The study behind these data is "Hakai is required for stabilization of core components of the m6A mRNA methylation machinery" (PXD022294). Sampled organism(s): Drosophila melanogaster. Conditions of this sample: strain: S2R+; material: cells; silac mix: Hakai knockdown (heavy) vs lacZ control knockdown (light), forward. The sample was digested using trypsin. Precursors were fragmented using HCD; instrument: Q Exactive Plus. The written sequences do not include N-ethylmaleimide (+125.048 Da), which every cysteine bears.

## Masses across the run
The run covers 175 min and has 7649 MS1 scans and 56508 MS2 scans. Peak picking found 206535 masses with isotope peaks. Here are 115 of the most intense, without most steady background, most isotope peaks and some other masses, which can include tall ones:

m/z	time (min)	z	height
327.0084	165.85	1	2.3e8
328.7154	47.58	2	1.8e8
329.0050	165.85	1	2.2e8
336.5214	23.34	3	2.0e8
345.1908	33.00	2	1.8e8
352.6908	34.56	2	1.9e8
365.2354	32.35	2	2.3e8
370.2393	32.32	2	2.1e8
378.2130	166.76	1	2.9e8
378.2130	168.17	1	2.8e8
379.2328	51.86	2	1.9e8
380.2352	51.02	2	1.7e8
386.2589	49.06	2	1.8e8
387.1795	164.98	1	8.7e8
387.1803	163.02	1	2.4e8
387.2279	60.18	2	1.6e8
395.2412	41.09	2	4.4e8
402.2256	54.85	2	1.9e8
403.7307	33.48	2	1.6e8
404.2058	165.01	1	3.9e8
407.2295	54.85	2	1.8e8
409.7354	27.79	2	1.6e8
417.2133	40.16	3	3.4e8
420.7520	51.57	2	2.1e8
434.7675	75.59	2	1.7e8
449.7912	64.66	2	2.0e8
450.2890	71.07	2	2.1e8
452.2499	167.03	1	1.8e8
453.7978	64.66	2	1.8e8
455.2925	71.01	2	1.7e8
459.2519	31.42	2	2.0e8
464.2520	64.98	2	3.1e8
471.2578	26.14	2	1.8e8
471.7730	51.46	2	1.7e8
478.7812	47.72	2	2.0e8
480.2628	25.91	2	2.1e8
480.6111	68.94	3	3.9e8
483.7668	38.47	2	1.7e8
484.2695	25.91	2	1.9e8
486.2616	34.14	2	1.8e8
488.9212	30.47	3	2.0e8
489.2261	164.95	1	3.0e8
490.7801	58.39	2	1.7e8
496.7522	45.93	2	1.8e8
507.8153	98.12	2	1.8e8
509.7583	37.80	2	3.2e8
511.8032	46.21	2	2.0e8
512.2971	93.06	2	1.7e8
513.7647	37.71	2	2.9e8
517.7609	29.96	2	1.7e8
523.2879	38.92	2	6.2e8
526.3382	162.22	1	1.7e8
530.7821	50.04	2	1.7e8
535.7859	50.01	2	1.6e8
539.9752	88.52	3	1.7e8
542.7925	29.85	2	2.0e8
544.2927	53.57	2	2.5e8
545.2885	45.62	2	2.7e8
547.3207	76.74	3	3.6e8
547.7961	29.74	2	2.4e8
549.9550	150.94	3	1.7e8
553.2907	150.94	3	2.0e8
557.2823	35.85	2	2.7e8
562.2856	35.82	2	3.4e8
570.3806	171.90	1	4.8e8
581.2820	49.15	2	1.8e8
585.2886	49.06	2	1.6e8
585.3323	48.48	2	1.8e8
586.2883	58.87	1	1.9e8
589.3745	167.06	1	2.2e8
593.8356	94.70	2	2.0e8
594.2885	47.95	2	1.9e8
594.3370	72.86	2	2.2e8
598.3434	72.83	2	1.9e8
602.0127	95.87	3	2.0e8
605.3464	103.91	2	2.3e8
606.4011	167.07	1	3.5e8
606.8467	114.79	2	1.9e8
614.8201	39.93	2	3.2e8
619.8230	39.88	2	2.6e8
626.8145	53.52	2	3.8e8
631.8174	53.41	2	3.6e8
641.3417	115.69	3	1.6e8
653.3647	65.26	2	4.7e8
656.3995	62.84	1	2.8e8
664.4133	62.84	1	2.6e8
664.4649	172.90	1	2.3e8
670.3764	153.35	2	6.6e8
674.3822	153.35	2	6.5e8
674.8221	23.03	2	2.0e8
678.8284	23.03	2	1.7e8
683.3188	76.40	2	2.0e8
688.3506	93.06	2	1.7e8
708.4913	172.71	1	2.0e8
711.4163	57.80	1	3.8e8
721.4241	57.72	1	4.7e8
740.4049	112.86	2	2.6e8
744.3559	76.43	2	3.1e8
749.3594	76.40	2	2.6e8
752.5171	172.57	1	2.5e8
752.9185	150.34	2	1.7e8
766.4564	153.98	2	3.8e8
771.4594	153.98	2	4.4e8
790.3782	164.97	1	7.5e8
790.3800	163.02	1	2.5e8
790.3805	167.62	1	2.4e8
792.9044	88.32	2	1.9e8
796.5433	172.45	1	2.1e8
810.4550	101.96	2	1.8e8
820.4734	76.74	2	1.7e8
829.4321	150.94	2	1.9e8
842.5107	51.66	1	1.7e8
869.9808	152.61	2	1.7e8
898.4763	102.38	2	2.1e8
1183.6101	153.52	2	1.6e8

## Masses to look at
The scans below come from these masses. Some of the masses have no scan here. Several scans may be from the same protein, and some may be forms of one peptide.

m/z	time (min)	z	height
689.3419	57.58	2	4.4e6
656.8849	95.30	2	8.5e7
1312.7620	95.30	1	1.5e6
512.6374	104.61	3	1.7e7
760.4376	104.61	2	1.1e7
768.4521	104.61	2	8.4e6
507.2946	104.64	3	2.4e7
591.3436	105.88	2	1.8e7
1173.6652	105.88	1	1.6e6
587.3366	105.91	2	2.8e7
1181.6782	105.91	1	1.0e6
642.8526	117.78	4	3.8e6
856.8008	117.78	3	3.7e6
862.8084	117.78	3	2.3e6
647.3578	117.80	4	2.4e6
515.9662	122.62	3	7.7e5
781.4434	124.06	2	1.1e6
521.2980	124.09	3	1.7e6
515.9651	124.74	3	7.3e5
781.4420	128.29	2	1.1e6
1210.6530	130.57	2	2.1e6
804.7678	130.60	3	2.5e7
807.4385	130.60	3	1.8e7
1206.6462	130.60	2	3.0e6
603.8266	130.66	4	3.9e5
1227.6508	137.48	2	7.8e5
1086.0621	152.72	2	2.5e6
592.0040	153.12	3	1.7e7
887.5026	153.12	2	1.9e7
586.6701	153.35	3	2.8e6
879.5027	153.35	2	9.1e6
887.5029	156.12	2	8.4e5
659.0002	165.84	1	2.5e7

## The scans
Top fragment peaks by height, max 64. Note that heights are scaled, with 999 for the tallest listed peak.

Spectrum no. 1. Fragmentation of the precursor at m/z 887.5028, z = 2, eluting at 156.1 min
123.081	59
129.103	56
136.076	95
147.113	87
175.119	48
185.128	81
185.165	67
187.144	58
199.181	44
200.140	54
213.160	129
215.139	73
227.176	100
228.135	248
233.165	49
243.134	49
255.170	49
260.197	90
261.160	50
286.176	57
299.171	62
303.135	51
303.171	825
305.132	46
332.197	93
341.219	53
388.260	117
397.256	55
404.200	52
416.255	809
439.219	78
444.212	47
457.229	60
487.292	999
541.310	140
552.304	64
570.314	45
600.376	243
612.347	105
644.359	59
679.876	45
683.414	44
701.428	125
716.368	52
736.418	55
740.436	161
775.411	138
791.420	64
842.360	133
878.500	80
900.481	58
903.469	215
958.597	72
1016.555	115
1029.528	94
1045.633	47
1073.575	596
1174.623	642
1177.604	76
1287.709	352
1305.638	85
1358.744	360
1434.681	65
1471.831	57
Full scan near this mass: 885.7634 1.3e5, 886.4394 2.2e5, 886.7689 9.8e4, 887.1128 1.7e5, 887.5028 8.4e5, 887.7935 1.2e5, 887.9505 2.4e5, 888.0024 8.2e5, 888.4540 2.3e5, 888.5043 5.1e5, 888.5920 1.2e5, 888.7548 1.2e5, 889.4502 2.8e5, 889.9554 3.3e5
Best candidate: [Acetyl]-LFIALTGIQYAGSHLK, strong
Annotated peaks: 129.10 = y1-H2O, 136.08 = imm Y, 147.11 = y1, 185.13 = internal-IA, 187.14 = internal-LT-CO, 215.14 = internal-LT, 233.17 = internal-FI-CO, 260.20 = y2, 261.16 = internal-FI, 286.18 = internal-ALT, 299.17 = internal-GIQ, 303.17 = b2, 332.20 = internal-FIA, 388.26 = a3, 397.26 = y3, 416.26 = b3, 487.29 = b4, 541.31 = y5, 600.38 = b5, 612.35 = y6, 644.36 = y12++, 679.88 = y13++, 683.41 = b6-H2O, 701.43 = b6, 736.42 = y14++, 740.44 = b7-H2O, 775.41 = y7, 878.50 = precursor-H2O++, 903.47 = y8, 1016.56 = y9, 1073.58 = y10, 1174.62 = y11, 1287.71 = y12, 1358.74 = y13, 1471.83 = y14

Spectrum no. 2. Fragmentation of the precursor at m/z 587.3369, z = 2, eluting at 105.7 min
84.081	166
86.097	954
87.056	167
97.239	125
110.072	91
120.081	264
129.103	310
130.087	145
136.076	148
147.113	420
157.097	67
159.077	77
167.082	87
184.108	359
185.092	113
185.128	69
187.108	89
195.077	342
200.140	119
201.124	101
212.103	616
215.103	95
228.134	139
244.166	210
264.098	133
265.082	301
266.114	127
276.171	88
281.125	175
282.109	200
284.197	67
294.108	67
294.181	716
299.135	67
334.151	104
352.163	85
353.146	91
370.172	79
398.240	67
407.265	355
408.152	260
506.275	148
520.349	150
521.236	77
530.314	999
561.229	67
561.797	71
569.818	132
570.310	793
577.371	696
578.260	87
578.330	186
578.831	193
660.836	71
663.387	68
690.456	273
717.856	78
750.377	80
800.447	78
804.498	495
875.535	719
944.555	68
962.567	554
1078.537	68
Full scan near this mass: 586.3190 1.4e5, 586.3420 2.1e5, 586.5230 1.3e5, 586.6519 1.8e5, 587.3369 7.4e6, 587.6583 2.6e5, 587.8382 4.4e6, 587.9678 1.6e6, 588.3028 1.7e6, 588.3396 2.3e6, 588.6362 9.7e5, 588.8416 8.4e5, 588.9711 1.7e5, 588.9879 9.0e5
Best candidate: NPSANLGLIFK, very strong
Annotated peaks: 84.08 = imm K-NH3, 86.10 = imm L/I, 87.06 = a1, 120.08 = imm F, 129.10 = y1-H2O, 130.09 = y1-NH3, 147.11 = y1, 157.10 = internal-PS-CO, 159.08 = internal-SA, 167.08 = internal-PS-H2O, 184.11 = a2, 185.09 = internal-PS, 195.08 = b2-NH3, 200.14 = internal-NL-CO, 212.10 = b2, 228.13 = internal-NL, 276.17 = y2-H2O, 281.13 = b3-H2O, 282.11 = b3-NH3, 284.20 = internal-LGL, 294.18 = y2, 299.14 = b3, 352.16 = b4-H2O, 353.15 = b4-NH3, 370.17 = b4, 398.24 = internal-NLGL, 407.27 = y3, 520.35 = y4, 530.31 = y10++, 577.37 = y5, 578.33 = precursor-H2O++, 578.83 = precursor-H2O++ M+1, 690.46 = y6, 750.38 = b8-NH3, 804.50 = y7, 875.54 = y8, 944.56 = y9-H2O, 962.57 = y9

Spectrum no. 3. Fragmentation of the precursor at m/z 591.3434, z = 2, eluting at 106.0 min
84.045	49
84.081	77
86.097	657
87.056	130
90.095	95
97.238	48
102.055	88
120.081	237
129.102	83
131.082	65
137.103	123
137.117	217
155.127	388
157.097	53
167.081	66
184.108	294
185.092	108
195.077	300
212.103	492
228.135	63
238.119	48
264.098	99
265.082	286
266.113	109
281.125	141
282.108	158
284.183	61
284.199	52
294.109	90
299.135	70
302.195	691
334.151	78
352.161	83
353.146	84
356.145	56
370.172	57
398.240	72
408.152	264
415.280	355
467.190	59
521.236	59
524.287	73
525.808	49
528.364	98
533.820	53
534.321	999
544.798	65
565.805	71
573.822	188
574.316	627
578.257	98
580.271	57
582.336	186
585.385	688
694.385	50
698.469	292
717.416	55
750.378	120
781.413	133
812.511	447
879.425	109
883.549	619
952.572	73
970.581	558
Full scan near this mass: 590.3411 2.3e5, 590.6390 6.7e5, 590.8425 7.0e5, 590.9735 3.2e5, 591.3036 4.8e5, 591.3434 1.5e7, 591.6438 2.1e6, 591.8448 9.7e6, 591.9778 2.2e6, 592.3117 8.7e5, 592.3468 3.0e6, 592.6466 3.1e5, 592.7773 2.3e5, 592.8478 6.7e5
Against scan 2, the neutral mass is about 8.01 Da heavier. Shared peaks include scan 2's b2, b3 and b4. Moved by the same mass: that scan's y1 to 155.13, y2 to 302.20, y3 to 415.28, y4 to 528.36, y5 to 585.39.
Best candidate: NPSANLGLIFK[Label:13C(6)15N(2)], very strong
Annotated peaks: 86.10 = imm L/I, 87.06 = a1, 120.08 = imm F, 137.12 = y1-H2O, 155.13 = y1, 157.10 = internal-PS-CO, 167.08 = internal-PS-H2O, 184.11 = a2, 185.09 = internal-PS, 195.08 = b2-NH3, 212.10 = b2, 228.14 = internal-NL, 281.13 = b3-H2O, 282.11 = b3-NH3, 284.18 = y2-H2O, 284.20 = internal-LGL, 299.14 = b3, 302.20 = y2, 352.16 = b4-H2O, 353.15 = b4-NH3, 370.17 = b4, 398.24 = internal-NLGL, 415.28 = y3, 467.19 = b5-NH3, 525.81 = y10-NH3++, 528.36 = y4, 534.32 = y10++, 580.27 = b6-NH3, 582.34 = precursor-H2O++, 585.39 = y5, 698.47 = y6, 750.38 = b8-NH3, 812.51 = y7, 883.55 = y8, 952.57 = y9-H2O, 970.58 = y9

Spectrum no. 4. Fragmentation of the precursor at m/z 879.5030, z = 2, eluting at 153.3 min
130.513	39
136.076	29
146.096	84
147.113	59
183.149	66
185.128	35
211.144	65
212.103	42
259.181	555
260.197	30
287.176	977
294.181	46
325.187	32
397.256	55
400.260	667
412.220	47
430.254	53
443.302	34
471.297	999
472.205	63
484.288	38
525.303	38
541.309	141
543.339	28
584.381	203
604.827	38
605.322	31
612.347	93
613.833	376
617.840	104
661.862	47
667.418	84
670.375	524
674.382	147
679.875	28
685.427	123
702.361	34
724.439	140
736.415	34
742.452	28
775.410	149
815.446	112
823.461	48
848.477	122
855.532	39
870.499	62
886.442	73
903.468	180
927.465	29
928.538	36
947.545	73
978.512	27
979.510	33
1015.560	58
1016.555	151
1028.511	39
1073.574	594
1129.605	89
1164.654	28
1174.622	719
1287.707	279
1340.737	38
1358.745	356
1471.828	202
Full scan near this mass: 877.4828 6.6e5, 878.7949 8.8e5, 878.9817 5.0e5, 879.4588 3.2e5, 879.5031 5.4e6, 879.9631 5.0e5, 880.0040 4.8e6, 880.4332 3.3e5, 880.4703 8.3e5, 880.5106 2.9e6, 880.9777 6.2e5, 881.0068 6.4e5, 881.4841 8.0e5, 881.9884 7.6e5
Compared with scan 1, the neutral mass is about 16.00 Da lighter. Recurring here: that scan's y9, y10, y11, y12, y13, y13++, y14 and y14++. Shifted by that mass: that scan's b2 to 287.18, b3 to 400.26, b4 to 471.30, b5 to 584.38, b6 to 685.43.
Best candidate: [Delta:H(2)C(2)]-LFIALTGIQYAGSHLK, strong
Annotated peaks: 136.08 = imm Y, 147.11 = y1, 185.13 = internal-IA, 259.18 = a2, 260.20 = y2, 287.18 = b2, 397.26 = y3, 400.26 = b3, 443.30 = a4, 471.30 = b4, 484.29 = y4, 541.31 = y5, 584.38 = b5, 612.35 = y6, 667.42 = b6-H2O, 679.88 = y13++, 685.43 = b6, 724.44 = b7-H2O, 736.42 = y14++, 742.45 = b7, 775.41 = y7, 855.53 = b8, 870.50 = precursor-H2O++, 886.44 = y8-NH3, 903.47 = y8, 1016.56 = y9, 1073.57 = y10, 1174.62 = y11, 1287.71 = y12, 1340.74 = y13-H2O, 1358.75 = y13, 1471.83 = y14

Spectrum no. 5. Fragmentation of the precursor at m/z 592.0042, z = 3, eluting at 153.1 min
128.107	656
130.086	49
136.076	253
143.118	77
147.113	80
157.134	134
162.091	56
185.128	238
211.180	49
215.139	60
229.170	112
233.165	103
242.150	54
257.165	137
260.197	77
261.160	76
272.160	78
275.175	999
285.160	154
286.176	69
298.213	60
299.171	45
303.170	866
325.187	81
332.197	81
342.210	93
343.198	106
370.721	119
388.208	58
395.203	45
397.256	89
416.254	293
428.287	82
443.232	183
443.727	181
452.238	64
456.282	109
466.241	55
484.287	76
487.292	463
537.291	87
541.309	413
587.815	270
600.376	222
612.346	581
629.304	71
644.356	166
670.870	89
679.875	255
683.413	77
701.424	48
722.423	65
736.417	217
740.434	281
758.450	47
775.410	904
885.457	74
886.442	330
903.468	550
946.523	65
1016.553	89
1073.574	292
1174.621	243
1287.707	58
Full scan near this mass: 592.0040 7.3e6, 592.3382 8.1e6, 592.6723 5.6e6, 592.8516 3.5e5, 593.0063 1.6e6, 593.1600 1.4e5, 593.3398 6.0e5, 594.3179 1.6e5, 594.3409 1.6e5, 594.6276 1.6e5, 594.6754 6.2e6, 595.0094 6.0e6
The same neutral mass as scan 1, at another charge, but 3 min earlier. The peaks in common include scan 1's y8, y9, y10, y11, y12, y12++, y13++ and y14++.
Best candidate: [Acetyl]-LFIALTGIQYAGSHLK, strong
Annotated peaks: 128.11 = a1, 130.09 = y1-NH3, 136.08 = imm Y, 147.11 = y1, 157.13 = internal-IA-CO, 185.13 = internal-IA, 215.14 = internal-LT, 233.17 = internal-FI-CO, 242.15 = internal-IQ, 260.20 = y2, 261.16 = internal-FI, 272.16 = internal-LTG, 275.18 = a2, 285.16 = b2-H2O, 286.18 = internal-ALT, 298.21 = internal-IAL, 299.17 = internal-GIQ, 303.17 = b2, 332.20 = internal-FIA, 343.20 = internal-ALTG, 388.21 = y7++, 395.20 = internal-GSHL, 397.26 = y3, 416.25 = b3, 443.23 = y8-H2O++, 443.73 = y8-NH3++, 452.24 = y8++, 484.29 = y4, 487.29 = b4, 537.29 = y10++, 541.31 = y5, 587.82 = y11++, 600.38 = b5, 612.35 = y6, 644.36 = y12++, 670.87 = y13-H2O++, 679.88 = y13++, 683.41 = b6-H2O, 701.42 = b6, 736.42 = y14++, 740.43 = b7-H2O, 758.45 = b7, 775.41 = y7, 885.46 = y8-H2O, 886.44 = y8-NH3, 903.47 = y8, 1016.55 = y9, 1073.57 = y10, 1174.62 = y11, 1287.71 = y12

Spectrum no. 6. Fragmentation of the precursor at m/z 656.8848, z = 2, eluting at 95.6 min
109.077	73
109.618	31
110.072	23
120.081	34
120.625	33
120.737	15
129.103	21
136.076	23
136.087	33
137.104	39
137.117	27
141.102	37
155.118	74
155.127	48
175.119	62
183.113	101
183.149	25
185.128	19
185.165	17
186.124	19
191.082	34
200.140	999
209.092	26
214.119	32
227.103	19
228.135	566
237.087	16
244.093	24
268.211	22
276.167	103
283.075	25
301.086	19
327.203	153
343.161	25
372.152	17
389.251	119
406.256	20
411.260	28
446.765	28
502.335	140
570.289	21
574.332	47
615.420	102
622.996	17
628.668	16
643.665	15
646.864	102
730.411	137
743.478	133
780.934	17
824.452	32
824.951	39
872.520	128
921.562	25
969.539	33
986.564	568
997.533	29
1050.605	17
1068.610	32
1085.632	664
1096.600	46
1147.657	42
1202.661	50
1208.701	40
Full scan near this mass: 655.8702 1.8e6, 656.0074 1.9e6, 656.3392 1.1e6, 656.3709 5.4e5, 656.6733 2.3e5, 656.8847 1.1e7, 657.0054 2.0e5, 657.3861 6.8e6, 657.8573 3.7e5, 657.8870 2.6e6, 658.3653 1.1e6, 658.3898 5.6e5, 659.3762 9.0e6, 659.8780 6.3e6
Best candidate: NIVNEQILLTR, very strong
Annotated peaks: 175.12 = y1, 186.12 = internal-VN-CO, 200.14 = a2, 214.12 = internal-VN, 228.14 = b2, 244.09 = internal-NE, 276.17 = y2, 327.20 = b3, 343.16 = internal-VNE, 372.15 = internal-NEQ, 389.25 = y3, 502.34 = y4, 570.29 = b5, 615.42 = y5, 743.48 = y6, 872.52 = y7, 969.54 = y8-NH3, 986.56 = y8, 1068.61 = y9-NH3, 1085.63 = y9

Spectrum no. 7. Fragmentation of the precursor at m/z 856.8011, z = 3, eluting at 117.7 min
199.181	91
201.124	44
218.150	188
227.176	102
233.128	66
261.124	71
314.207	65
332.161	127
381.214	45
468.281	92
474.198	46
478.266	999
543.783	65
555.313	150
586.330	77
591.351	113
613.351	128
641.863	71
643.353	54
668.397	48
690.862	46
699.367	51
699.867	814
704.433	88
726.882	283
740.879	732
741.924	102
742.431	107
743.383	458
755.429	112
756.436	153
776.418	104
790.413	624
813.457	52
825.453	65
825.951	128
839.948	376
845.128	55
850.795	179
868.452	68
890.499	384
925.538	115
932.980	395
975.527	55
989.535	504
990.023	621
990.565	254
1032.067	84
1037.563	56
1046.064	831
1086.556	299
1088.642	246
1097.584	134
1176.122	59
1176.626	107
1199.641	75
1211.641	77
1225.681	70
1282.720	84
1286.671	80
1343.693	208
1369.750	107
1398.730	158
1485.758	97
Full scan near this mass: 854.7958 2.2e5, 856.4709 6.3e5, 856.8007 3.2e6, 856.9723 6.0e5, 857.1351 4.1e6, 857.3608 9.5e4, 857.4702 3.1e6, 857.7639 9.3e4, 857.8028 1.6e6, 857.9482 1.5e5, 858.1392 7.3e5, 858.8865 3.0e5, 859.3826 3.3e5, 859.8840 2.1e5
Best candidate: RAASTVGLGGTDLSGHVVGELLPYAK, very strong
Annotated peaks: 199.18 = internal-LL-CO, 201.12 = y2-NH3, 218.15 = y2, 227.18 = internal-LL, 233.13 = internal-PY-CO, 261.12 = internal-PY, 332.16 = internal-PYA, 381.21 = y3, 478.27 = y4, 543.78 = b12++, 586.33 = b6, 591.35 = y5, 613.35 = y11++, 641.86 = y12++, 643.35 = b7, 704.43 = y6, 740.88 = b16++, 741.92 = y14++, 742.43 = y14++ M+1, 756.44 = b8, 790.41 = b17++, 813.46 = b9, 839.95 = b18++, 850.80 = precursor-H2O+++, 868.45 = b19++, 890.50 = y8, 932.98 = b20++, 1046.06 = b22++, 1086.56 = b12, 1088.64 = y10, 1176.12 = b24++, 1176.63 = b24++ M+1, 1199.64 = b13, 1211.64 = b25++, 1282.72 = y12, 1286.67 = b14, 1343.69 = b15, 1369.75 = y13

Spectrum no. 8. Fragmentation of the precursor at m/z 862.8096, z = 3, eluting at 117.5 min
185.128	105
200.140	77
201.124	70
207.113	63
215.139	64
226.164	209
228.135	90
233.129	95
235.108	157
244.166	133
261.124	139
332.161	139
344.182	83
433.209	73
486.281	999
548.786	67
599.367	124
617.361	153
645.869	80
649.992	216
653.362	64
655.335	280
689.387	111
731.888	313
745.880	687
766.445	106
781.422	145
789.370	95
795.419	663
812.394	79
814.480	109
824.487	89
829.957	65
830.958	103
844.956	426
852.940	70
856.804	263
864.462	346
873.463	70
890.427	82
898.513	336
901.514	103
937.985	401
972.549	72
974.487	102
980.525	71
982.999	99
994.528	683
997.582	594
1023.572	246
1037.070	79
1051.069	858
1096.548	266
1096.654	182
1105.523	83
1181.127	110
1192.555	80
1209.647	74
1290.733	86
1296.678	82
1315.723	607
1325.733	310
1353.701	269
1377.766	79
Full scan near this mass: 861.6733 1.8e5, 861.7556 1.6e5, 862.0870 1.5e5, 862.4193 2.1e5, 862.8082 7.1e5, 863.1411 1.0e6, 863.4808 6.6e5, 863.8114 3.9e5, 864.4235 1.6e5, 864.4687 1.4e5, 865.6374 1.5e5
Best candidate: R[Label:13C(6)15N(4)]AASTVGLGGTDLSGHVVGELLPYAK[Label:13C(6)15N(2)], very strong
Annotated peaks: 201.12 = internal-TV, 207.11 = internal-YA-CO, 226.16 = y2, 228.14 = internal-GLG, 233.13 = internal-PY-CO, 235.11 = internal-YA, 261.12 = internal-PY, 332.16 = internal-PYA, 486.28 = y4, 548.79 = b12++, 599.37 = y5, 617.36 = y11++, 645.87 = y12++, 653.36 = b7, 689.39 = y13++, 745.88 = b16++, 766.45 = b8, 795.42 = b17++, 844.96 = b18++, 856.80 = precursor-H2O+++, 864.46 = b19-H2O++, 873.46 = b19++, 898.51 = y8, 937.99 = b20++, 994.53 = b21++, 997.58 = y9, 1037.07 = y21-NH3++, 1051.07 = b22++, 1096.65 = y10, 1181.13 = b24++, 1209.65 = b13, 1290.73 = y12, 1296.68 = b14, 1353.70 = b15, 1377.77 = y13

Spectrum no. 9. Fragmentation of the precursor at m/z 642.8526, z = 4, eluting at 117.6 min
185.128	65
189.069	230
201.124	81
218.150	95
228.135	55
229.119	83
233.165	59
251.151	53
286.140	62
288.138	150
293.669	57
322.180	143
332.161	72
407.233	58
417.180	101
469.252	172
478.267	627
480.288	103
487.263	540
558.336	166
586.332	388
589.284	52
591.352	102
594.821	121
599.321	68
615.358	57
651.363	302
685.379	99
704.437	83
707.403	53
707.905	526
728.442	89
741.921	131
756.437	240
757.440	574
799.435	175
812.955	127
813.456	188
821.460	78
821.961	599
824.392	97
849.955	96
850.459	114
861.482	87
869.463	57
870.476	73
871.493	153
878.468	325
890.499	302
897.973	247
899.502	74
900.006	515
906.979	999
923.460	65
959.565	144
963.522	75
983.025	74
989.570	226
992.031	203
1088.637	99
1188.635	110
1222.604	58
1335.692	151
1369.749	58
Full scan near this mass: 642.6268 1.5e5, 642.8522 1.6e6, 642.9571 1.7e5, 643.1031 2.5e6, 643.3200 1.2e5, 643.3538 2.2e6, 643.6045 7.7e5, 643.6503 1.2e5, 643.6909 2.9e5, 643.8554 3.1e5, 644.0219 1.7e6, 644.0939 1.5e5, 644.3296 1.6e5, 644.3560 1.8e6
Same neutral mass as scan 7, at another charge and at about the same time. The peaks in common include scan 7's y2, y4, y5, y6, y8, y10, y13 and y14++.
Best candidate: RAASTVGLGGTDLSGHVVGELLPYAK, very strong
Annotated peaks: 201.12 = y2-NH3, 218.15 = y2, 228.14 = internal-GLG, 229.12 = internal-DL, 286.14 = internal-VGE, 293.67 = b6++, 322.18 = b7++, 332.16 = internal-PYA, 407.23 = b9++, 469.25 = b5-H2O, 478.27 = y4, 487.26 = b5, 558.34 = a6, 586.33 = b6, 591.35 = y5, 685.38 = y13++, 704.44 = y6, 728.44 = a8, 741.92 = y14++, 756.44 = b8, 799.44 = y15++, 813.46 = b9, 849.96 = y16++, 850.46 = y16++ M+1, 869.46 = y17-H2O++, 870.48 = b10, 878.47 = y17++, 890.50 = y8, 897.97 = y18-H2O++, 906.98 = y18++, 963.52 = y19++, 983.03 = y20-H2O++, 989.57 = y9, 992.03 = y20++, 1088.64 = y10, 1369.75 = y13

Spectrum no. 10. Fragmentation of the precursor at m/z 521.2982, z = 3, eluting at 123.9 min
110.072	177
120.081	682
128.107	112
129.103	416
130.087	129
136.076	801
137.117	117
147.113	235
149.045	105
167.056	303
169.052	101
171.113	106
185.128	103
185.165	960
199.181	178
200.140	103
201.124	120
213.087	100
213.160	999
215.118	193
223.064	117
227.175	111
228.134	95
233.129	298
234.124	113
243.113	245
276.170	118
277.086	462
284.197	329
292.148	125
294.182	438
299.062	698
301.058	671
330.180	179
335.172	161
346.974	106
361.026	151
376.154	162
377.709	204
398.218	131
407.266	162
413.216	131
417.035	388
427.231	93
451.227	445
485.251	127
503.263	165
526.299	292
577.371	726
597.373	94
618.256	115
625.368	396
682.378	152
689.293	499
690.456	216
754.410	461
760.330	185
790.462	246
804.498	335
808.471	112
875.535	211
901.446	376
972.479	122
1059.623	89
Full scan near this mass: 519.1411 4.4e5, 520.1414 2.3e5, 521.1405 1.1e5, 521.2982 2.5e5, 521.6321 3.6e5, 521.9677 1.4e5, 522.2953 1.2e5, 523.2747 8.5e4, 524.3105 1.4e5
Compared with scan 2, the neutral mass is about 388.21 Da heavier. Shared peaks include that scan's y1, y2, y3, y5, y6, y7 and y8.
Best candidate: [Acetyl]-AFKNPSANLGLIFK, strong
Annotated peaks: 120.08 = imm F, 129.10 = y1-H2O, 130.09 = y1-NH3, 147.11 = y1, 233.13 = a2, 243.11 = b2-H2O, 276.17 = y2-H2O, 284.20 = internal-LGL, 292.15 = b5-NH3++, 294.18 = y2, 335.17 = b6-H2O++, 407.27 = y3, 427.23 = internal-KNPS, 485.25 = b4-H2O, 503.26 = b4, 577.37 = y5, 690.46 = y6, 804.50 = y7, 875.54 = y8, 1059.62 = y10

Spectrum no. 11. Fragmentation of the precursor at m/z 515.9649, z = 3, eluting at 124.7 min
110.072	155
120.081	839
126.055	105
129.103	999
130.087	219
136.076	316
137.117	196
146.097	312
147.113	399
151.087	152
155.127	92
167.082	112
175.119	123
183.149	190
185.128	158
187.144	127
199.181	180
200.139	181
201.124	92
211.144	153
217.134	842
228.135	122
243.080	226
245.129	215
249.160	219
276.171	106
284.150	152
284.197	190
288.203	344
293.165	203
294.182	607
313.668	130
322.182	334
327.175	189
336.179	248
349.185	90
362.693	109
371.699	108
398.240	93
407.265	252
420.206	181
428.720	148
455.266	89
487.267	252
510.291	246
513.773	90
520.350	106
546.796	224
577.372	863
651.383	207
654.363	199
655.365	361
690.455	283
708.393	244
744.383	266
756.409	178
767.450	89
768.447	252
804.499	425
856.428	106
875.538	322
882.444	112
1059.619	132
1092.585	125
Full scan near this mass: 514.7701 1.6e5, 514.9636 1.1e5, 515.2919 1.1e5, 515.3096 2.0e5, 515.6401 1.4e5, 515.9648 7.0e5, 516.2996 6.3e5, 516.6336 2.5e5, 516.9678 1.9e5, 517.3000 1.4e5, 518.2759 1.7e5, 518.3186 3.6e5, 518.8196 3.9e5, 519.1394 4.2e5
Against scan 10, the neutral mass is about 16.00 Da lighter. Recurring here: that scan's y1, y2, y3, y5, y6, y7, y8 and y10. Shifted by that mass: scan 10's b4 to 487.27.
Best candidate: [Delta:H(2)C(2)]-AFKNPSANLGLIFK, moderate
Annotated peaks: 120.08 = imm F, 129.10 = y1-H2O, 130.09 = y1-NH3, 147.11 = y1, 200.14 = internal-NL-CO, 217.13 = a2, 228.14 = internal-NL, 245.13 = b2, 276.17 = y2-H2O, 284.15 = b5-NH3++, 284.20 = internal-LGL, 294.18 = y2, 327.18 = b6-H2O++, 336.18 = b6++, 362.69 = b7-H2O++, 371.70 = b7++, 398.24 = internal-NLGL, 407.27 = y3, 420.21 = b8-NH3++, 428.72 = b8++, 487.27 = b4, 510.29 = precursor-NH3+++, 513.77 = b10++, 520.35 = y4, 577.37 = y5, 651.38 = y12++, 690.46 = y6, 804.50 = y7, 856.43 = b8, 875.54 = y8, 1059.62 = y10

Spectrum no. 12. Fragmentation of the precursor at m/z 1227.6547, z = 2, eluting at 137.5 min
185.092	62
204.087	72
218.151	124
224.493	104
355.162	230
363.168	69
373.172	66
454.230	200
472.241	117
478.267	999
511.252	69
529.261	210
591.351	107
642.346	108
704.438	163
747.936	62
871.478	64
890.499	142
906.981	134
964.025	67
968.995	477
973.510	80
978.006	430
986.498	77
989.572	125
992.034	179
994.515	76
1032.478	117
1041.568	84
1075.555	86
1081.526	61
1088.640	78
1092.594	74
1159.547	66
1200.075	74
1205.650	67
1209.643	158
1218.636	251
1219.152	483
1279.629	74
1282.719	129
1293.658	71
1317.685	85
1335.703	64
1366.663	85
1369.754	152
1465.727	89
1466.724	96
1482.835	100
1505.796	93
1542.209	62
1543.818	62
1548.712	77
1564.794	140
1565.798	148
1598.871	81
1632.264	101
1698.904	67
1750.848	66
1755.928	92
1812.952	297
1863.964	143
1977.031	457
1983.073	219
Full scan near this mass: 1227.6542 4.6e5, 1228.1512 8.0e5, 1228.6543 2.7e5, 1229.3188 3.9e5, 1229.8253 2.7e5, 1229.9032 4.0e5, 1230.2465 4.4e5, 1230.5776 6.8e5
Compared with scan 9, the neutral mass is about 114.09 Da lighter. Recurring here: scan 9's y5, y6, y8, y9, y10, y13, y18++ and y20++. Moved by the same mass: scan 9's b5 to 373.17 (b4 here), b6 to 472.24 (b5 here), b8 to 642.35 (b7 here).
Best candidate: [Acetyl]-AASTVGLGGTDLSGHVVGELLPYAK, moderate
Annotated peaks: 185.09 = b2, 218.15 = y2, 355.16 = b4-H2O, 373.17 = b4, 454.23 = b5-H2O, 472.24 = b5, 478.27 = y4, 511.25 = b6-H2O, 529.26 = b6, 591.35 = y5, 642.35 = b7, 704.44 = y6, 890.50 = y8, 906.98 = y18++, 989.57 = y9, 992.03 = y20++, 1041.57 = y21++, 1088.64 = y10, 1218.64 = precursor-H2O++, 1282.72 = y12, 1366.66 = b15, 1369.75 = y13, 1465.73 = b16, 1466.72 = b16 M+1, 1482.84 = y14, 1564.79 = b17, 1565.80 = b17 M+1, 1698.90 = y16, 1755.93 = y17, 1812.95 = y18, 1863.96 = b20, 1977.03 = b21, 1983.07 = y20

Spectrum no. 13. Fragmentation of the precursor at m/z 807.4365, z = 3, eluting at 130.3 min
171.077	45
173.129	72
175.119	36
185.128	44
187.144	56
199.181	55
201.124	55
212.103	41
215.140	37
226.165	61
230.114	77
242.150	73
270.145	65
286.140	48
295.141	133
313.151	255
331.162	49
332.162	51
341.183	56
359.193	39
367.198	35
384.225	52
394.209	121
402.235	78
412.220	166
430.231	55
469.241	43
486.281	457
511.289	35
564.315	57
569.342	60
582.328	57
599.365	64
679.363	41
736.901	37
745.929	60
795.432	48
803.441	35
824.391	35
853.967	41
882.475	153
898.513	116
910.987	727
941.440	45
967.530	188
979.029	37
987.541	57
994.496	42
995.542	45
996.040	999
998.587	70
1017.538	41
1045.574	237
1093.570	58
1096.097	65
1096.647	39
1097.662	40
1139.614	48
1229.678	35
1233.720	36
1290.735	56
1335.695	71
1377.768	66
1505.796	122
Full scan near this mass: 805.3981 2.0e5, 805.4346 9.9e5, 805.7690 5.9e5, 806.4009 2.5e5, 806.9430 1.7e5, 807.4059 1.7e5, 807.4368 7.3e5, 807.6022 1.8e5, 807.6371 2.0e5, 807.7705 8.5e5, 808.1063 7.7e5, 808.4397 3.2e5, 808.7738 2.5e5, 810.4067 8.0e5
Against scan 8, this peptide measures about 166.12 Da lighter. The peaks in common include scan 8's y2, y4, y5, y8, y10, y12 and y13.
Best candidate: AASTVGLGGTDLSGHVVGELLPYAK[Label:13C(6)15N(2)], very strong
Annotated peaks: 173.13 = internal-TV-CO, 201.12 = internal-TV, 212.10 = b3-H2O, 226.17 = y2, 230.11 = b3, 286.14 = internal-VGE, 313.15 = b4-H2O, 331.16 = b4, 332.16 = internal-PYA, 359.19 = internal-ASTV, 402.24 = a5, 412.22 = b5-H2O, 430.23 = b5, 469.24 = b6-H2O, 486.28 = y4, 582.33 = b7-H2O, 599.37 = y5, 745.93 = y14++, 803.44 = y15++, 853.97 = y16++, 882.48 = y17++, 898.51 = y8, 910.99 = y18++, 967.53 = y19++, 996.04 = y20++, 1045.57 = y21++, 1096.10 = y22++, 1096.65 = y10, 1139.61 = y23++, 1233.72 = y11, 1290.74 = y12, 1377.77 = y13

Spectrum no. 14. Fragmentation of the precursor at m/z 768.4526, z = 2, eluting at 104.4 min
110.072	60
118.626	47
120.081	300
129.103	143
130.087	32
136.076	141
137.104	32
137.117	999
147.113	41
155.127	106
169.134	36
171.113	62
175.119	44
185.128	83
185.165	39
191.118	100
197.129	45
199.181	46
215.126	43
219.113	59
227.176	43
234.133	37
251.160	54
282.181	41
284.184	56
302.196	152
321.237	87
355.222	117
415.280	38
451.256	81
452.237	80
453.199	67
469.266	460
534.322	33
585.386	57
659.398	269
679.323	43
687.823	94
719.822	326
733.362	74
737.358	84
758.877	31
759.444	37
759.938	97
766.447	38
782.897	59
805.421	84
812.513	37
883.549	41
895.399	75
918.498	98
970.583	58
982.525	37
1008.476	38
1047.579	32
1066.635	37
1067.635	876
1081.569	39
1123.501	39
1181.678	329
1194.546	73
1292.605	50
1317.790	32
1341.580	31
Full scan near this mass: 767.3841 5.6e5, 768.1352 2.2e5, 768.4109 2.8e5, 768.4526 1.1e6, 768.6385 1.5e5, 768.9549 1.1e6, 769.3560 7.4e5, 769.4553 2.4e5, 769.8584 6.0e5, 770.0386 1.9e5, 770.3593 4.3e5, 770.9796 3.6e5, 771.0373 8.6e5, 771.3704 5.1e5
Compared with scan 3, this peptide measures about 354.22 Da heavier. The peaks in common include that scan's y1, y2, y3, y5, y7, y8, y9 and y10++.
Best candidate: AFK[Label:13C(6)15N(2)]NPSANLGLIFK[Label:13C(6)15N(2)], very strong
Annotated peaks: 120.08 = imm F, 137.12 = y1-H2O, 155.13 = y1, 171.11 = internal-LG, 191.12 = a2, 199.18 = internal-LI-CO, 219.11 = b2, 227.18 = internal-LI, 251.16 = internal-K[Label:13C(6)15N(2)]N, 284.18 = y2-H2O, 302.20 = y2, 355.22 = b3, 415.28 = y3, 451.26 = b4-H2O, 452.24 = b4-NH3, 469.27 = b4, 534.32 = y10++, 585.39 = y5, 659.40 = y12++, 759.44 = precursor-H2O++, 759.94 = precursor-NH3++, 812.51 = y7, 883.55 = y8, 970.58 = y9, 1067.64 = y10, 1181.68 = y11, 1317.79 = y12

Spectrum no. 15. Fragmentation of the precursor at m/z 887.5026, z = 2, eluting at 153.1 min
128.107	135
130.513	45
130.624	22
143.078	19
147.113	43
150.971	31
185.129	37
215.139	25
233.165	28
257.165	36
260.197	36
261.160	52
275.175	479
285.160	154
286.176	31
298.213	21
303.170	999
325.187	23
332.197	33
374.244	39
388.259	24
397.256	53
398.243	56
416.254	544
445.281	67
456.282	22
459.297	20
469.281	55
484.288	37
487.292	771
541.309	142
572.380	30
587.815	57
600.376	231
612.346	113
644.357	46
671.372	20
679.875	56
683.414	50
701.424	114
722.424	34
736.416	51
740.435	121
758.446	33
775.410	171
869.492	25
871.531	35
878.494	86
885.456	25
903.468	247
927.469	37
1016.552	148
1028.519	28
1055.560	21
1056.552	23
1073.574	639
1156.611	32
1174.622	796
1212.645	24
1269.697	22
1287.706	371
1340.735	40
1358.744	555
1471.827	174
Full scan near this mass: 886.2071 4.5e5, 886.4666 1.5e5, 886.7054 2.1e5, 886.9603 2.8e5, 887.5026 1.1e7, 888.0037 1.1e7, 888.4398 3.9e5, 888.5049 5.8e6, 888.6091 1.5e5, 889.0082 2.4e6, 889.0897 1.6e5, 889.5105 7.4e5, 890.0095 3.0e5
Same neutral mass as scan 5, at another charge and at about the same time. The peaks in common include that scan's y9, y10, y11, y11++, y12, y12++, y13++ and y14++.
Best candidate: [Acetyl]-LFIALTGIQYAGSHLK, strong
Annotated peaks: 128.11 = a1, 147.11 = y1, 185.13 = internal-IA, 215.14 = internal-LT, 233.17 = internal-FI-CO, 260.20 = y2, 261.16 = internal-FI, 275.18 = a2, 285.16 = b2-H2O, 286.18 = internal-ALT, 298.21 = internal-IAL, 303.17 = b2, 332.20 = internal-FIA, 388.26 = a3, 397.26 = y3, 398.24 = b3-H2O, 416.25 = b3, 445.28 = internal-FIAL, 459.30 = a4, 469.28 = b4-H2O, 484.29 = y4, 487.29 = b4, 541.31 = y5, 572.38 = a5, 587.82 = y11++, 600.38 = b5, 612.35 = y6, 644.36 = y12++, 679.88 = y13++, 683.41 = b6-H2O, 701.42 = b6, 736.42 = y14++, 740.44 = b7-H2O, 758.45 = b7, 775.41 = y7, 871.53 = b8, 878.49 = precursor-H2O++, 885.46 = y8-H2O, 903.47 = y8, 1016.55 = y9, 1055.56 = y10-H2O, 1056.55 = y10-NH3, 1073.57 = y10, 1156.61 = y11-H2O, 1174.62 = y11, 1269.70 = y12-H2O, 1287.71 = y12, 1340.74 = y13-H2O, 1358.74 = y13, 1471.83 = y14

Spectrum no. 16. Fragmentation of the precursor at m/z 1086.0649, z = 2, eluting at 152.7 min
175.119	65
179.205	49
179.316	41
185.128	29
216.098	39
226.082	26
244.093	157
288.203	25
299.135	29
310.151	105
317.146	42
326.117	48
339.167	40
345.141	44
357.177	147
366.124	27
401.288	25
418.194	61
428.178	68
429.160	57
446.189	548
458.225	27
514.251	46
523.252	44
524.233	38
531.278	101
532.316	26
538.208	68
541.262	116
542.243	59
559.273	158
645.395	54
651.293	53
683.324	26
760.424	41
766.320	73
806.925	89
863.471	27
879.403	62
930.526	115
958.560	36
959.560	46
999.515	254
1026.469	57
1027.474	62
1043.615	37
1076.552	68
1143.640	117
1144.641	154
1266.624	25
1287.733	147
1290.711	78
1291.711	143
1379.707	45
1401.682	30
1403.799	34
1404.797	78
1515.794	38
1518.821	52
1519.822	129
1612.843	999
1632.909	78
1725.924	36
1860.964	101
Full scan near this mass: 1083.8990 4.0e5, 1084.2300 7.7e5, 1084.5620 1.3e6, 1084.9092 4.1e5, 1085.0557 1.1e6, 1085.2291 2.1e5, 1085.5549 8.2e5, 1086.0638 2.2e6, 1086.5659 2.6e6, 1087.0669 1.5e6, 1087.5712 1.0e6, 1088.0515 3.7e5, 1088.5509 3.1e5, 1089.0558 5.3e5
Best candidate: TAHCIDLFGQSVEELLLR picked at isotope +2, strong; alternatively TAHCIDLFGQ[Deamidated]SVEELLLR picked at isotope +1, very weak
The extra dalton could be deamidation or an isotope peak.
Annotated peaks (first sequence): 175.12 = y1, 288.20 = y2, 310.15 = b3, 401.29 = y3, 538.21 = b4, 651.29 = b5, 766.32 = b6, 879.40 = b7, 958.56 = y8, 959.56 = y8 M+1, 1026.47 = b8, 1027.47 = b8 M+1, 1076.55 = precursor-NH3++, 1143.64 = y10, 1144.64 = y10 M+1, 1290.71 = y11, 1291.71 = y11 M+1, 1403.80 = y12, 1404.80 = y12 M+1, 1518.82 = y13, 1519.82 = y13 M+1

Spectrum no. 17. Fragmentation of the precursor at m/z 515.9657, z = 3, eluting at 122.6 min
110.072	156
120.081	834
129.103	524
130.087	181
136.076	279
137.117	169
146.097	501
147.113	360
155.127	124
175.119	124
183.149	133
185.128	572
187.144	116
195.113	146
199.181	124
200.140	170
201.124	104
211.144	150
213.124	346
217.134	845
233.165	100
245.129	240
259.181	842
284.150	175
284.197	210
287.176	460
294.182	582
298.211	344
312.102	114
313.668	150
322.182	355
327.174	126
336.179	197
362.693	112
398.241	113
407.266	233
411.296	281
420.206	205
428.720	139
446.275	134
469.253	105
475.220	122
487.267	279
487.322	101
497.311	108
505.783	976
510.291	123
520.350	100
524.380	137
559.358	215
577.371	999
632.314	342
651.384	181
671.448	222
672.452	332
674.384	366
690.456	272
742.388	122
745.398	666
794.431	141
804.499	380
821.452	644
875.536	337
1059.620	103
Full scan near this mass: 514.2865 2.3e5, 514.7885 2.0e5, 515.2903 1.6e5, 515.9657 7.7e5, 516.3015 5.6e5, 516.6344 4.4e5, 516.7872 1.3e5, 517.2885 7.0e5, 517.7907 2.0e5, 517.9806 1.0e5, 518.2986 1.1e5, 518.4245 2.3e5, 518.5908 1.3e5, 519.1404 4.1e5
Relative to scan 10, this peptide measures about 16.00 Da lighter. Recurring here: scan 10's y1, y2, y3, y5, y6, y7, y8 and y10. Shifted by that mass: that scan's b4 to 487.27.
Best candidate: [Delta:H(2)C(2)]-AFKNPSANLGLIFK, strong
Annotated peaks: 120.08 = imm F, 129.10 = y1-H2O, 130.09 = y1-NH3, 147.11 = y1, 217.13 = a2, 245.13 = b2, 284.15 = b5-NH3++, 284.20 = internal-LGL, 294.18 = y2, 327.17 = b6-H2O++, 336.18 = b6++, 362.69 = b7-H2O++, 398.24 = internal-NLGL, 407.27 = y3, 420.21 = b8-NH3++, 428.72 = b8++, 469.25 = b4-H2O, 487.27 = b4, 510.29 = precursor-NH3+++, 520.35 = y4, 577.37 = y5, 651.38 = y12++, 690.46 = y6, 742.39 = b7, 804.50 = y7, 875.54 = y8, 1059.62 = y10

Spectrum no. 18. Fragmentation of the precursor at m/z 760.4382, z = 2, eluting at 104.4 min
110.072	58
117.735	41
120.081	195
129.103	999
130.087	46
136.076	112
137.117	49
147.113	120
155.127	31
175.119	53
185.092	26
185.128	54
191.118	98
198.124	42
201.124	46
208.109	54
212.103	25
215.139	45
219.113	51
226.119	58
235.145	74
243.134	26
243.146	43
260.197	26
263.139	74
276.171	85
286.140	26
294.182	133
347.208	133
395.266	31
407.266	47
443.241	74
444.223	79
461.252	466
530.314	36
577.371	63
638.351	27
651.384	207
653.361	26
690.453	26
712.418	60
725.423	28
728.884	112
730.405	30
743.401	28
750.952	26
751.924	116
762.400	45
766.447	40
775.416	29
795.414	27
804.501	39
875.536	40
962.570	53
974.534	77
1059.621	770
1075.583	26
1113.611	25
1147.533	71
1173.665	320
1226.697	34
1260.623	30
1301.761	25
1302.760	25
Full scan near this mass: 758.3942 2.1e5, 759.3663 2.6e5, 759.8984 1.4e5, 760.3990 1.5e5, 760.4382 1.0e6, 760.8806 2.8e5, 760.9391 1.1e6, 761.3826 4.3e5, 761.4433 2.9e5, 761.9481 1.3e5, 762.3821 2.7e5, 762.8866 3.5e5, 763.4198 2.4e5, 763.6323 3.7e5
Relative to scan 14, this peptide measures about 16.03 Da lighter. Shared peaks include that scan's b2. Moved by the same mass, divided by the ion's charge: that scan's y12 to 1301.76, y12++ to 651.38.
Best candidate: AFKNPSANLGLIFK, very strong
Annotated peaks: 120.08 = imm F, 129.10 = y1-H2O, 130.09 = y1-NH3, 147.11 = y1, 185.09 = internal-PS, 191.12 = a2, 212.10 = internal-NP, 219.11 = b2, 243.15 = internal-KN, 276.17 = y2-H2O, 294.18 = y2, 347.21 = b3, 407.27 = y3, 443.24 = b4-H2O, 444.22 = b4-NH3, 461.25 = b4, 530.31 = y10++, 577.37 = y5, 651.38 = y12++, 690.45 = y6, 751.92 = precursor-NH3++, 804.50 = y7, 875.54 = y8, 962.57 = y9, 1059.62 = y10, 1113.61 = b11, 1173.67 = y11, 1226.70 = b12, 1301.76 = y12, 1302.76 = y12 M+1

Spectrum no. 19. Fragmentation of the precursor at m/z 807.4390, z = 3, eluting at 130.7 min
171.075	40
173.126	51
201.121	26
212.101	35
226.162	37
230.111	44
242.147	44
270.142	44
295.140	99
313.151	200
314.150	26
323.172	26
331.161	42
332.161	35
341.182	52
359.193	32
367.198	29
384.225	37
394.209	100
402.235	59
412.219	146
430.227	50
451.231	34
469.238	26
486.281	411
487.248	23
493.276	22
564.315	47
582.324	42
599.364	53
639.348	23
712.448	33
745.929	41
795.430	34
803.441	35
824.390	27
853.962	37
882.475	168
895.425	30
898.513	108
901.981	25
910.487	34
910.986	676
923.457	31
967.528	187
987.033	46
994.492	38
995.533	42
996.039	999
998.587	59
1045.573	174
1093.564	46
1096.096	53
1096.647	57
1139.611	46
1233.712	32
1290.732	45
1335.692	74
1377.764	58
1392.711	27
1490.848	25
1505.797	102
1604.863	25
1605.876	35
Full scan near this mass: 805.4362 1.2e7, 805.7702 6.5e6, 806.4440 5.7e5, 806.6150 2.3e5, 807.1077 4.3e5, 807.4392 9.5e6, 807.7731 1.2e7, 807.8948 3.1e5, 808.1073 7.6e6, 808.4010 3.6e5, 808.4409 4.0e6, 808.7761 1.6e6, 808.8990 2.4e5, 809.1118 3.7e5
Same precursor as scan 13 and at about the same time. Shared peaks include that scan's y16++, y17++, y18++, y19++, y20++, y21++, y22++ and y23++.
Best candidate: AASTVGLGGTDLSGHVVGELLPYAK[Label:13C(6)15N(2)], very strong
Annotated peaks: 212.10 = b3-H2O, 226.16 = y2, 230.11 = b3, 313.15 = b4-H2O, 331.16 = b4, 332.16 = internal-PYA, 359.19 = internal-ASTV, 402.24 = a5, 412.22 = b5-H2O, 430.23 = b5, 469.24 = b6-H2O, 486.28 = y4, 487.25 = b6, 582.32 = b7-H2O, 599.36 = y5, 639.35 = b8-H2O, 712.45 = y6, 745.93 = y14++, 803.44 = y15++, 853.96 = y16++, 882.48 = y17++, 898.51 = y8, 901.98 = y18-H2O++, 910.99 = y18++, 967.53 = y19++, 987.03 = y20-H2O++, 996.04 = y20++, 1045.57 = y21++, 1096.10 = y22++, 1096.65 = y10, 1139.61 = y23++, 1233.71 = y11, 1290.73 = y12, 1377.76 = y13, 1490.85 = y14, 1605.88 = y15

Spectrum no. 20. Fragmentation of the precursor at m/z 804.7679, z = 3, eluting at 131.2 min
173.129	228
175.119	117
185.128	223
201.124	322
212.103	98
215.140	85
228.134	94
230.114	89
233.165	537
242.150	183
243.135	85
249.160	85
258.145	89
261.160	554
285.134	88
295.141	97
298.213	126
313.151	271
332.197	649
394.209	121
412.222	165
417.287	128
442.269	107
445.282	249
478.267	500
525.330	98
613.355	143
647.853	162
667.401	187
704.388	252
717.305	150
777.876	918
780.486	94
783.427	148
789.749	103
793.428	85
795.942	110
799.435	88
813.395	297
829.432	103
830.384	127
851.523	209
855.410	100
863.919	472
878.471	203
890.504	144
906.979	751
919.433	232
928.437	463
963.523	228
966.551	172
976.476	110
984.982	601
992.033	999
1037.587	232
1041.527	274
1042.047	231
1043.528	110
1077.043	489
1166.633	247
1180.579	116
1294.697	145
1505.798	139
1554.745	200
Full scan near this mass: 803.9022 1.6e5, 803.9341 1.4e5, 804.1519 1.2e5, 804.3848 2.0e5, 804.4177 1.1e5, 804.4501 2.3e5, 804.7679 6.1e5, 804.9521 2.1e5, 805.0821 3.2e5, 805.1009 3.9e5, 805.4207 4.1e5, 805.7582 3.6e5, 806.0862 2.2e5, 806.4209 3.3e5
Against scan 13, this peptide measures about 8.01 Da lighter. Shared peaks include that scan's b3. Moved by the same mass, divided by the ion's charge: that scan's y4 to 478.27, y8 to 890.50, y15++ to 799.44, y17++ to 878.47, y18++ to 906.98.
Best candidate: AASTVGLGGTDLSGHVVGELLPYAK, strong
Annotated peaks: 201.12 = y2-NH3, 212.10 = b3-H2O, 228.13 = internal-GLG, 230.11 = b3, 258.15 = internal-TVG, 313.15 = b4-H2O, 412.22 = b5-H2O, 478.27 = y4, 613.36 = y11++, 799.44 = y15++, 878.47 = y17++, 890.50 = y8, 906.98 = y18++, 963.52 = y19++, 992.03 = y20++

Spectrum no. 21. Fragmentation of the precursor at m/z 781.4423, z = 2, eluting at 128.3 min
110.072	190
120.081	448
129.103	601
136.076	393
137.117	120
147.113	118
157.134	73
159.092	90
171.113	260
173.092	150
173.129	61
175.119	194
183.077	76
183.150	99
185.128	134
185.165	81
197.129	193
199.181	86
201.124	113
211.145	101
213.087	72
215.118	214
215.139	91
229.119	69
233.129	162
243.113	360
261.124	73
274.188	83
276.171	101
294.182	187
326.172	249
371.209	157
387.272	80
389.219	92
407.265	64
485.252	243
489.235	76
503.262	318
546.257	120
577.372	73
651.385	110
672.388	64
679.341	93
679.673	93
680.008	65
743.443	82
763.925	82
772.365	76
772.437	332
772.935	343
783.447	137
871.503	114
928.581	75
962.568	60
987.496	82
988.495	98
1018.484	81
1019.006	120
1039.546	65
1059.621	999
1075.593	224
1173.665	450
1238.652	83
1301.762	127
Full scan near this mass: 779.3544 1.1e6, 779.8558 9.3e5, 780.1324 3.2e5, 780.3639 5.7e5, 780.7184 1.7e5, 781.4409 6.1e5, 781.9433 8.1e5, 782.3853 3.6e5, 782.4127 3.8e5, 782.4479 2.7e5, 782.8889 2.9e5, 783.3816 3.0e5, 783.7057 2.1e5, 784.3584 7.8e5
The same neutral mass as scan 10, in a different charge state, but 4 min later. Recurring here: that scan's b4, y1, y2, y3, y5 and y10.
Best candidate: [Acetyl]-AFKNPSANLGLIFK, moderate
Annotated peaks: 120.08 = imm F, 129.10 = y1-H2O, 147.11 = y1, 171.11 = internal-LG, 233.13 = a2, 243.11 = b2-H2O, 261.12 = b2, 276.17 = y2-H2O, 294.18 = y2, 371.21 = b3-H2O, 389.22 = b3, 407.27 = y3, 485.25 = b4-H2O, 503.26 = b4, 577.37 = y5, 651.39 = y12++, 772.44 = precursor-H2O++, 772.94 = precursor-NH3++, 962.57 = y9, 1059.62 = y10, 1173.67 = y11, 1301.76 = y12

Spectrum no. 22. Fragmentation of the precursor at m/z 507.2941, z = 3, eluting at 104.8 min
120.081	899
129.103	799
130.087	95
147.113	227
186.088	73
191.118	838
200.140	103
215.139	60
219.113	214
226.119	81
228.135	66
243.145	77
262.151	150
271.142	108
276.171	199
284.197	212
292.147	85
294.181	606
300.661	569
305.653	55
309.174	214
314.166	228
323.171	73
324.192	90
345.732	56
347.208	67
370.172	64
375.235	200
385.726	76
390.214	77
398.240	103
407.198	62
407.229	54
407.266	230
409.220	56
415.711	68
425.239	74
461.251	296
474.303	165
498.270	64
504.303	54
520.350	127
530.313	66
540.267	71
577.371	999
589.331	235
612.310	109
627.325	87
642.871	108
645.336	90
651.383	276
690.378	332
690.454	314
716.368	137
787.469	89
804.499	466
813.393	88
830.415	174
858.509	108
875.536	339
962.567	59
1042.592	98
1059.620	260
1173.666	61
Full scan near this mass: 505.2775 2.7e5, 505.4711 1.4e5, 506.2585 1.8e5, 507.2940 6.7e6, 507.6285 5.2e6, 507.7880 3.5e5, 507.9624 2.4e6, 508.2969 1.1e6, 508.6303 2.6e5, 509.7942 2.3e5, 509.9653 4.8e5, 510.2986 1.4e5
The same neutral mass as scan 18, in a different charge state and at about the same time. The peaks in common include scan 18's y6, y7, y8, y9, y10, y10++, y11 and y12++.
Best candidate: AFKNPSANLGLIFK, very strong
Annotated peaks: 120.08 = imm F, 129.10 = y1-H2O, 130.09 = y1-NH3, 147.11 = y1, 186.09 = internal-AN, 191.12 = a2, 200.14 = internal-NL-CO, 219.11 = b2, 228.14 = internal-NL, 243.15 = internal-KN, 271.14 = b5-NH3++, 276.17 = y2-H2O, 284.20 = internal-LGL, 294.18 = y2, 314.17 = b6-H2O++, 323.17 = b6++, 345.73 = y6++, 347.21 = b3, 370.17 = internal-NPSA, 390.21 = internal-FKN, 398.24 = internal-NLGL, 407.20 = b8-NH3++, 407.27 = y3, 415.71 = b8++, 461.25 = b4, 520.35 = y4, 530.31 = y10++, 577.37 = y5, 627.33 = b6-H2O, 642.87 = y12-NH3++, 645.34 = b6, 651.38 = y12++, 690.45 = y6, 716.37 = b7, 787.47 = y7-NH3, 804.50 = y7, 813.39 = b8-NH3, 830.42 = b8, 858.51 = y8-NH3, 875.54 = y8, 962.57 = y9, 1042.59 = y10-NH3, 1059.62 = y10, 1173.67 = y11

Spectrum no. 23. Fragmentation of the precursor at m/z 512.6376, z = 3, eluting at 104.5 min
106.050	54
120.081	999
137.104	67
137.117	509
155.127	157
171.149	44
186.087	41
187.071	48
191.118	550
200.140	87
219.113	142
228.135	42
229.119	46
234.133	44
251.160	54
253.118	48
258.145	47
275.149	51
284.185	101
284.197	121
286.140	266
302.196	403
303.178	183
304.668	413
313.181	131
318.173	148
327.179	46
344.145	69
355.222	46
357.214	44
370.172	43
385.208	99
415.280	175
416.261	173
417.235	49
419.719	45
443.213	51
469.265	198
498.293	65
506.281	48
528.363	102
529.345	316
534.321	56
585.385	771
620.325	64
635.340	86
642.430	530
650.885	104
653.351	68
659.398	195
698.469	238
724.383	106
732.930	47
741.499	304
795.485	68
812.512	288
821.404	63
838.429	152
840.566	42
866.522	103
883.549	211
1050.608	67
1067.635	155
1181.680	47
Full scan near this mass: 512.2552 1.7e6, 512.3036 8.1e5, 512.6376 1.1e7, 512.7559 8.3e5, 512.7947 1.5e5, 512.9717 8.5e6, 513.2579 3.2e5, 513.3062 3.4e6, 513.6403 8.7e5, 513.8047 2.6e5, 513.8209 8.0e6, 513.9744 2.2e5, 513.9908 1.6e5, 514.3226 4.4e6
The same neutral mass as scan 14, at another charge and at about the same time. Shared peaks include that scan's y3, y5, y7, y8, y10, y10++, y11 and y12++.
Best candidate: AFK[Label:13C(6)15N(2)]NPSANLGLIFK[Label:13C(6)15N(2)], very strong
Annotated peaks: 120.08 = imm F, 137.12 = y1-H2O, 155.13 = y1, 186.09 = internal-AN, 191.12 = a2, 200.14 = internal-NL-CO, 219.11 = b2, 228.14 = internal-NL, 251.16 = internal-K[Label:13C(6)15N(2)]N, 275.15 = b5-NH3++, 284.19 = y2-H2O, 284.20 = internal-LGL, 302.20 = y2, 318.17 = b6-H2O++, 327.18 = b6++, 355.22 = b3, 370.17 = internal-NPSA, 415.28 = y3, 419.72 = b8++, 469.27 = b4, 528.36 = y4, 534.32 = y10++, 585.39 = y5, 635.34 = b6-H2O, 650.89 = y12-NH3++, 653.35 = b6, 659.40 = y12++, 698.47 = y6, 724.38 = b7, 732.93 = y13++, 795.49 = y7-NH3, 812.51 = y7, 821.40 = b8-NH3, 838.43 = b8, 866.52 = y8-NH3, 883.55 = y8, 1050.61 = y10-NH3, 1067.64 = y10, 1181.68 = y11

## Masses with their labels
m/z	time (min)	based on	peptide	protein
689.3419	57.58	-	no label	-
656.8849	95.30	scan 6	NIVNEQILLTR	Very long-chain specific acyl-CoA dehydrogenase, mitochondrial (C9QPI7)
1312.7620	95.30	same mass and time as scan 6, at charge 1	NIVNEQILLTR	Very long-chain specific acyl-CoA dehydrogenase, mitochondrial (C9QPI7)
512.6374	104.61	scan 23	AFK[Label:13C(6)15N(2)]NPSANLGLIFK[Label:13C(6)15N(2)]	Very long-chain specific acyl-CoA dehydrogenase, mitochondrial (C9QPI7)
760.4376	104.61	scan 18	AFKNPSANLGLIFK	Very long-chain specific acyl-CoA dehydrogenase, mitochondrial (C9QPI7)
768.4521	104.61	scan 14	AFK[Label:13C(6)15N(2)]NPSANLGLIFK[Label:13C(6)15N(2)]	Very long-chain specific acyl-CoA dehydrogenase, mitochondrial (C9QPI7)
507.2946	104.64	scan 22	AFKNPSANLGLIFK	Very long-chain specific acyl-CoA dehydrogenase, mitochondrial (C9QPI7)
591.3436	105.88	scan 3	NPSANLGLIFK[Label:13C(6)15N(2)]	Very long-chain specific acyl-CoA dehydrogenase, mitochondrial (C9QPI7)
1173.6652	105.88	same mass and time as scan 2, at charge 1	NPSANLGLIFK	Very long-chain specific acyl-CoA dehydrogenase, mitochondrial (C9QPI7)
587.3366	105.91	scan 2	NPSANLGLIFK	Very long-chain specific acyl-CoA dehydrogenase, mitochondrial (C9QPI7)
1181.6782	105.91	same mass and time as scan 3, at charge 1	NPSANLGLIFK[Label:13C(6)15N(2)]	Very long-chain specific acyl-CoA dehydrogenase, mitochondrial (C9QPI7)
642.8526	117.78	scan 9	RAASTVGLGGTDLSGHVVGELLPYAK	Very long-chain specific acyl-CoA dehydrogenase, mitochondrial (C9QPI7)
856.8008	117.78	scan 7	RAASTVGLGGTDLSGHVVGELLPYAK	Very long-chain specific acyl-CoA dehydrogenase, mitochondrial (C9QPI7)
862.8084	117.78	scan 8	R[Label:13C(6)15N(4)]AASTVGLGGTDLSGHVVGELLPYAK[Label:13C(6)15N(2)]	Very long-chain specific acyl-CoA dehydrogenase, mitochondrial (C9QPI7)
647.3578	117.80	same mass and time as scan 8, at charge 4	R[Label:13C(6)15N(4)]AASTVGLGGTDLSGHVVGELLPYAK[Label:13C(6)15N(2)]	Very long-chain specific acyl-CoA dehydrogenase, mitochondrial (C9QPI7)
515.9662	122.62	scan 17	[Delta:H(2)C(2)]-AFKNPSANLGLIFK	Very long-chain specific acyl-CoA dehydrogenase, mitochondrial (C9QPI7)
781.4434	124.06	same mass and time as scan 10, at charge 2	[Acetyl]-AFKNPSANLGLIFK	Very long-chain specific acyl-CoA dehydrogenase, mitochondrial (C9QPI7)
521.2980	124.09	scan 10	[Acetyl]-AFKNPSANLGLIFK	Very long-chain specific acyl-CoA dehydrogenase, mitochondrial (C9QPI7)
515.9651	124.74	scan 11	[Delta:H(2)C(2)]-AFKNPSANLGLIFK (uncertain)	Very long-chain specific acyl-CoA dehydrogenase, mitochondrial (C9QPI7), if the peptide is right
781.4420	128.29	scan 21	[Acetyl]-AFKNPSANLGLIFK (uncertain)	Very long-chain specific acyl-CoA dehydrogenase, mitochondrial (C9QPI7), if the peptide is right
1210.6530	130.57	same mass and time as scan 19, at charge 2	AASTVGLGGTDLSGHVVGELLPYAK[Label:13C(6)15N(2)]	Very long-chain specific acyl-CoA dehydrogenase, mitochondrial (C9QPI7)
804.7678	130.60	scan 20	AASTVGLGGTDLSGHVVGELLPYAK	Very long-chain specific acyl-CoA dehydrogenase, mitochondrial (C9QPI7)
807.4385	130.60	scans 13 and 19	AASTVGLGGTDLSGHVVGELLPYAK[Label:13C(6)15N(2)]	Very long-chain specific acyl-CoA dehydrogenase, mitochondrial (C9QPI7)
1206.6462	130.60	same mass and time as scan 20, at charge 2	AASTVGLGGTDLSGHVVGELLPYAK	Very long-chain specific acyl-CoA dehydrogenase, mitochondrial (C9QPI7)
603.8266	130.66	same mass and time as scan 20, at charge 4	AASTVGLGGTDLSGHVVGELLPYAK	Very long-chain specific acyl-CoA dehydrogenase, mitochondrial (C9QPI7)
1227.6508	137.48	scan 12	[Acetyl]-AASTVGLGGTDLSGHVVGELLPYAK (uncertain)	Very long-chain specific acyl-CoA dehydrogenase, mitochondrial (C9QPI7), if the peptide is right
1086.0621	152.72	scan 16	TAHCIDLFGQSVEELLLR picked at isotope +2	Very long-chain specific acyl-CoA dehydrogenase, mitochondrial (C9QPI7)
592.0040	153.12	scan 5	[Acetyl]-LFIALTGIQYAGSHLK	Very long-chain specific acyl-CoA dehydrogenase, mitochondrial (C9QPI7)
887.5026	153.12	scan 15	[Acetyl]-LFIALTGIQYAGSHLK	Very long-chain specific acyl-CoA dehydrogenase, mitochondrial (C9QPI7)
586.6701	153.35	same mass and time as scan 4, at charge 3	[Delta:H(2)C(2)]-LFIALTGIQYAGSHLK	Very long-chain specific acyl-CoA dehydrogenase, mitochondrial (C9QPI7)
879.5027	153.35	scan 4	[Delta:H(2)C(2)]-LFIALTGIQYAGSHLK	Very long-chain specific acyl-CoA dehydrogenase, mitochondrial (C9QPI7)
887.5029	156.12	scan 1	[Acetyl]-LFIALTGIQYAGSHLK	Very long-chain specific acyl-CoA dehydrogenase, mitochondrial (C9QPI7)
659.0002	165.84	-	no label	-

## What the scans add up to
- Scans 1, 2, 3, 4, 5, 6, 7, 8, 9, 10, 13, 14, 15, 16, 17, 18, 19, 20, 22 and 23: 7 peptides of Very long-chain specific acyl-CoA dehydrogenase, mitochondrial (CG7461-RB, C9QPI7). These scans cover residues 460-475, 480-493, 498-523, 525-542 and 546-556 of its 644 residues. Scans 11, 12 and 21 may belong here too.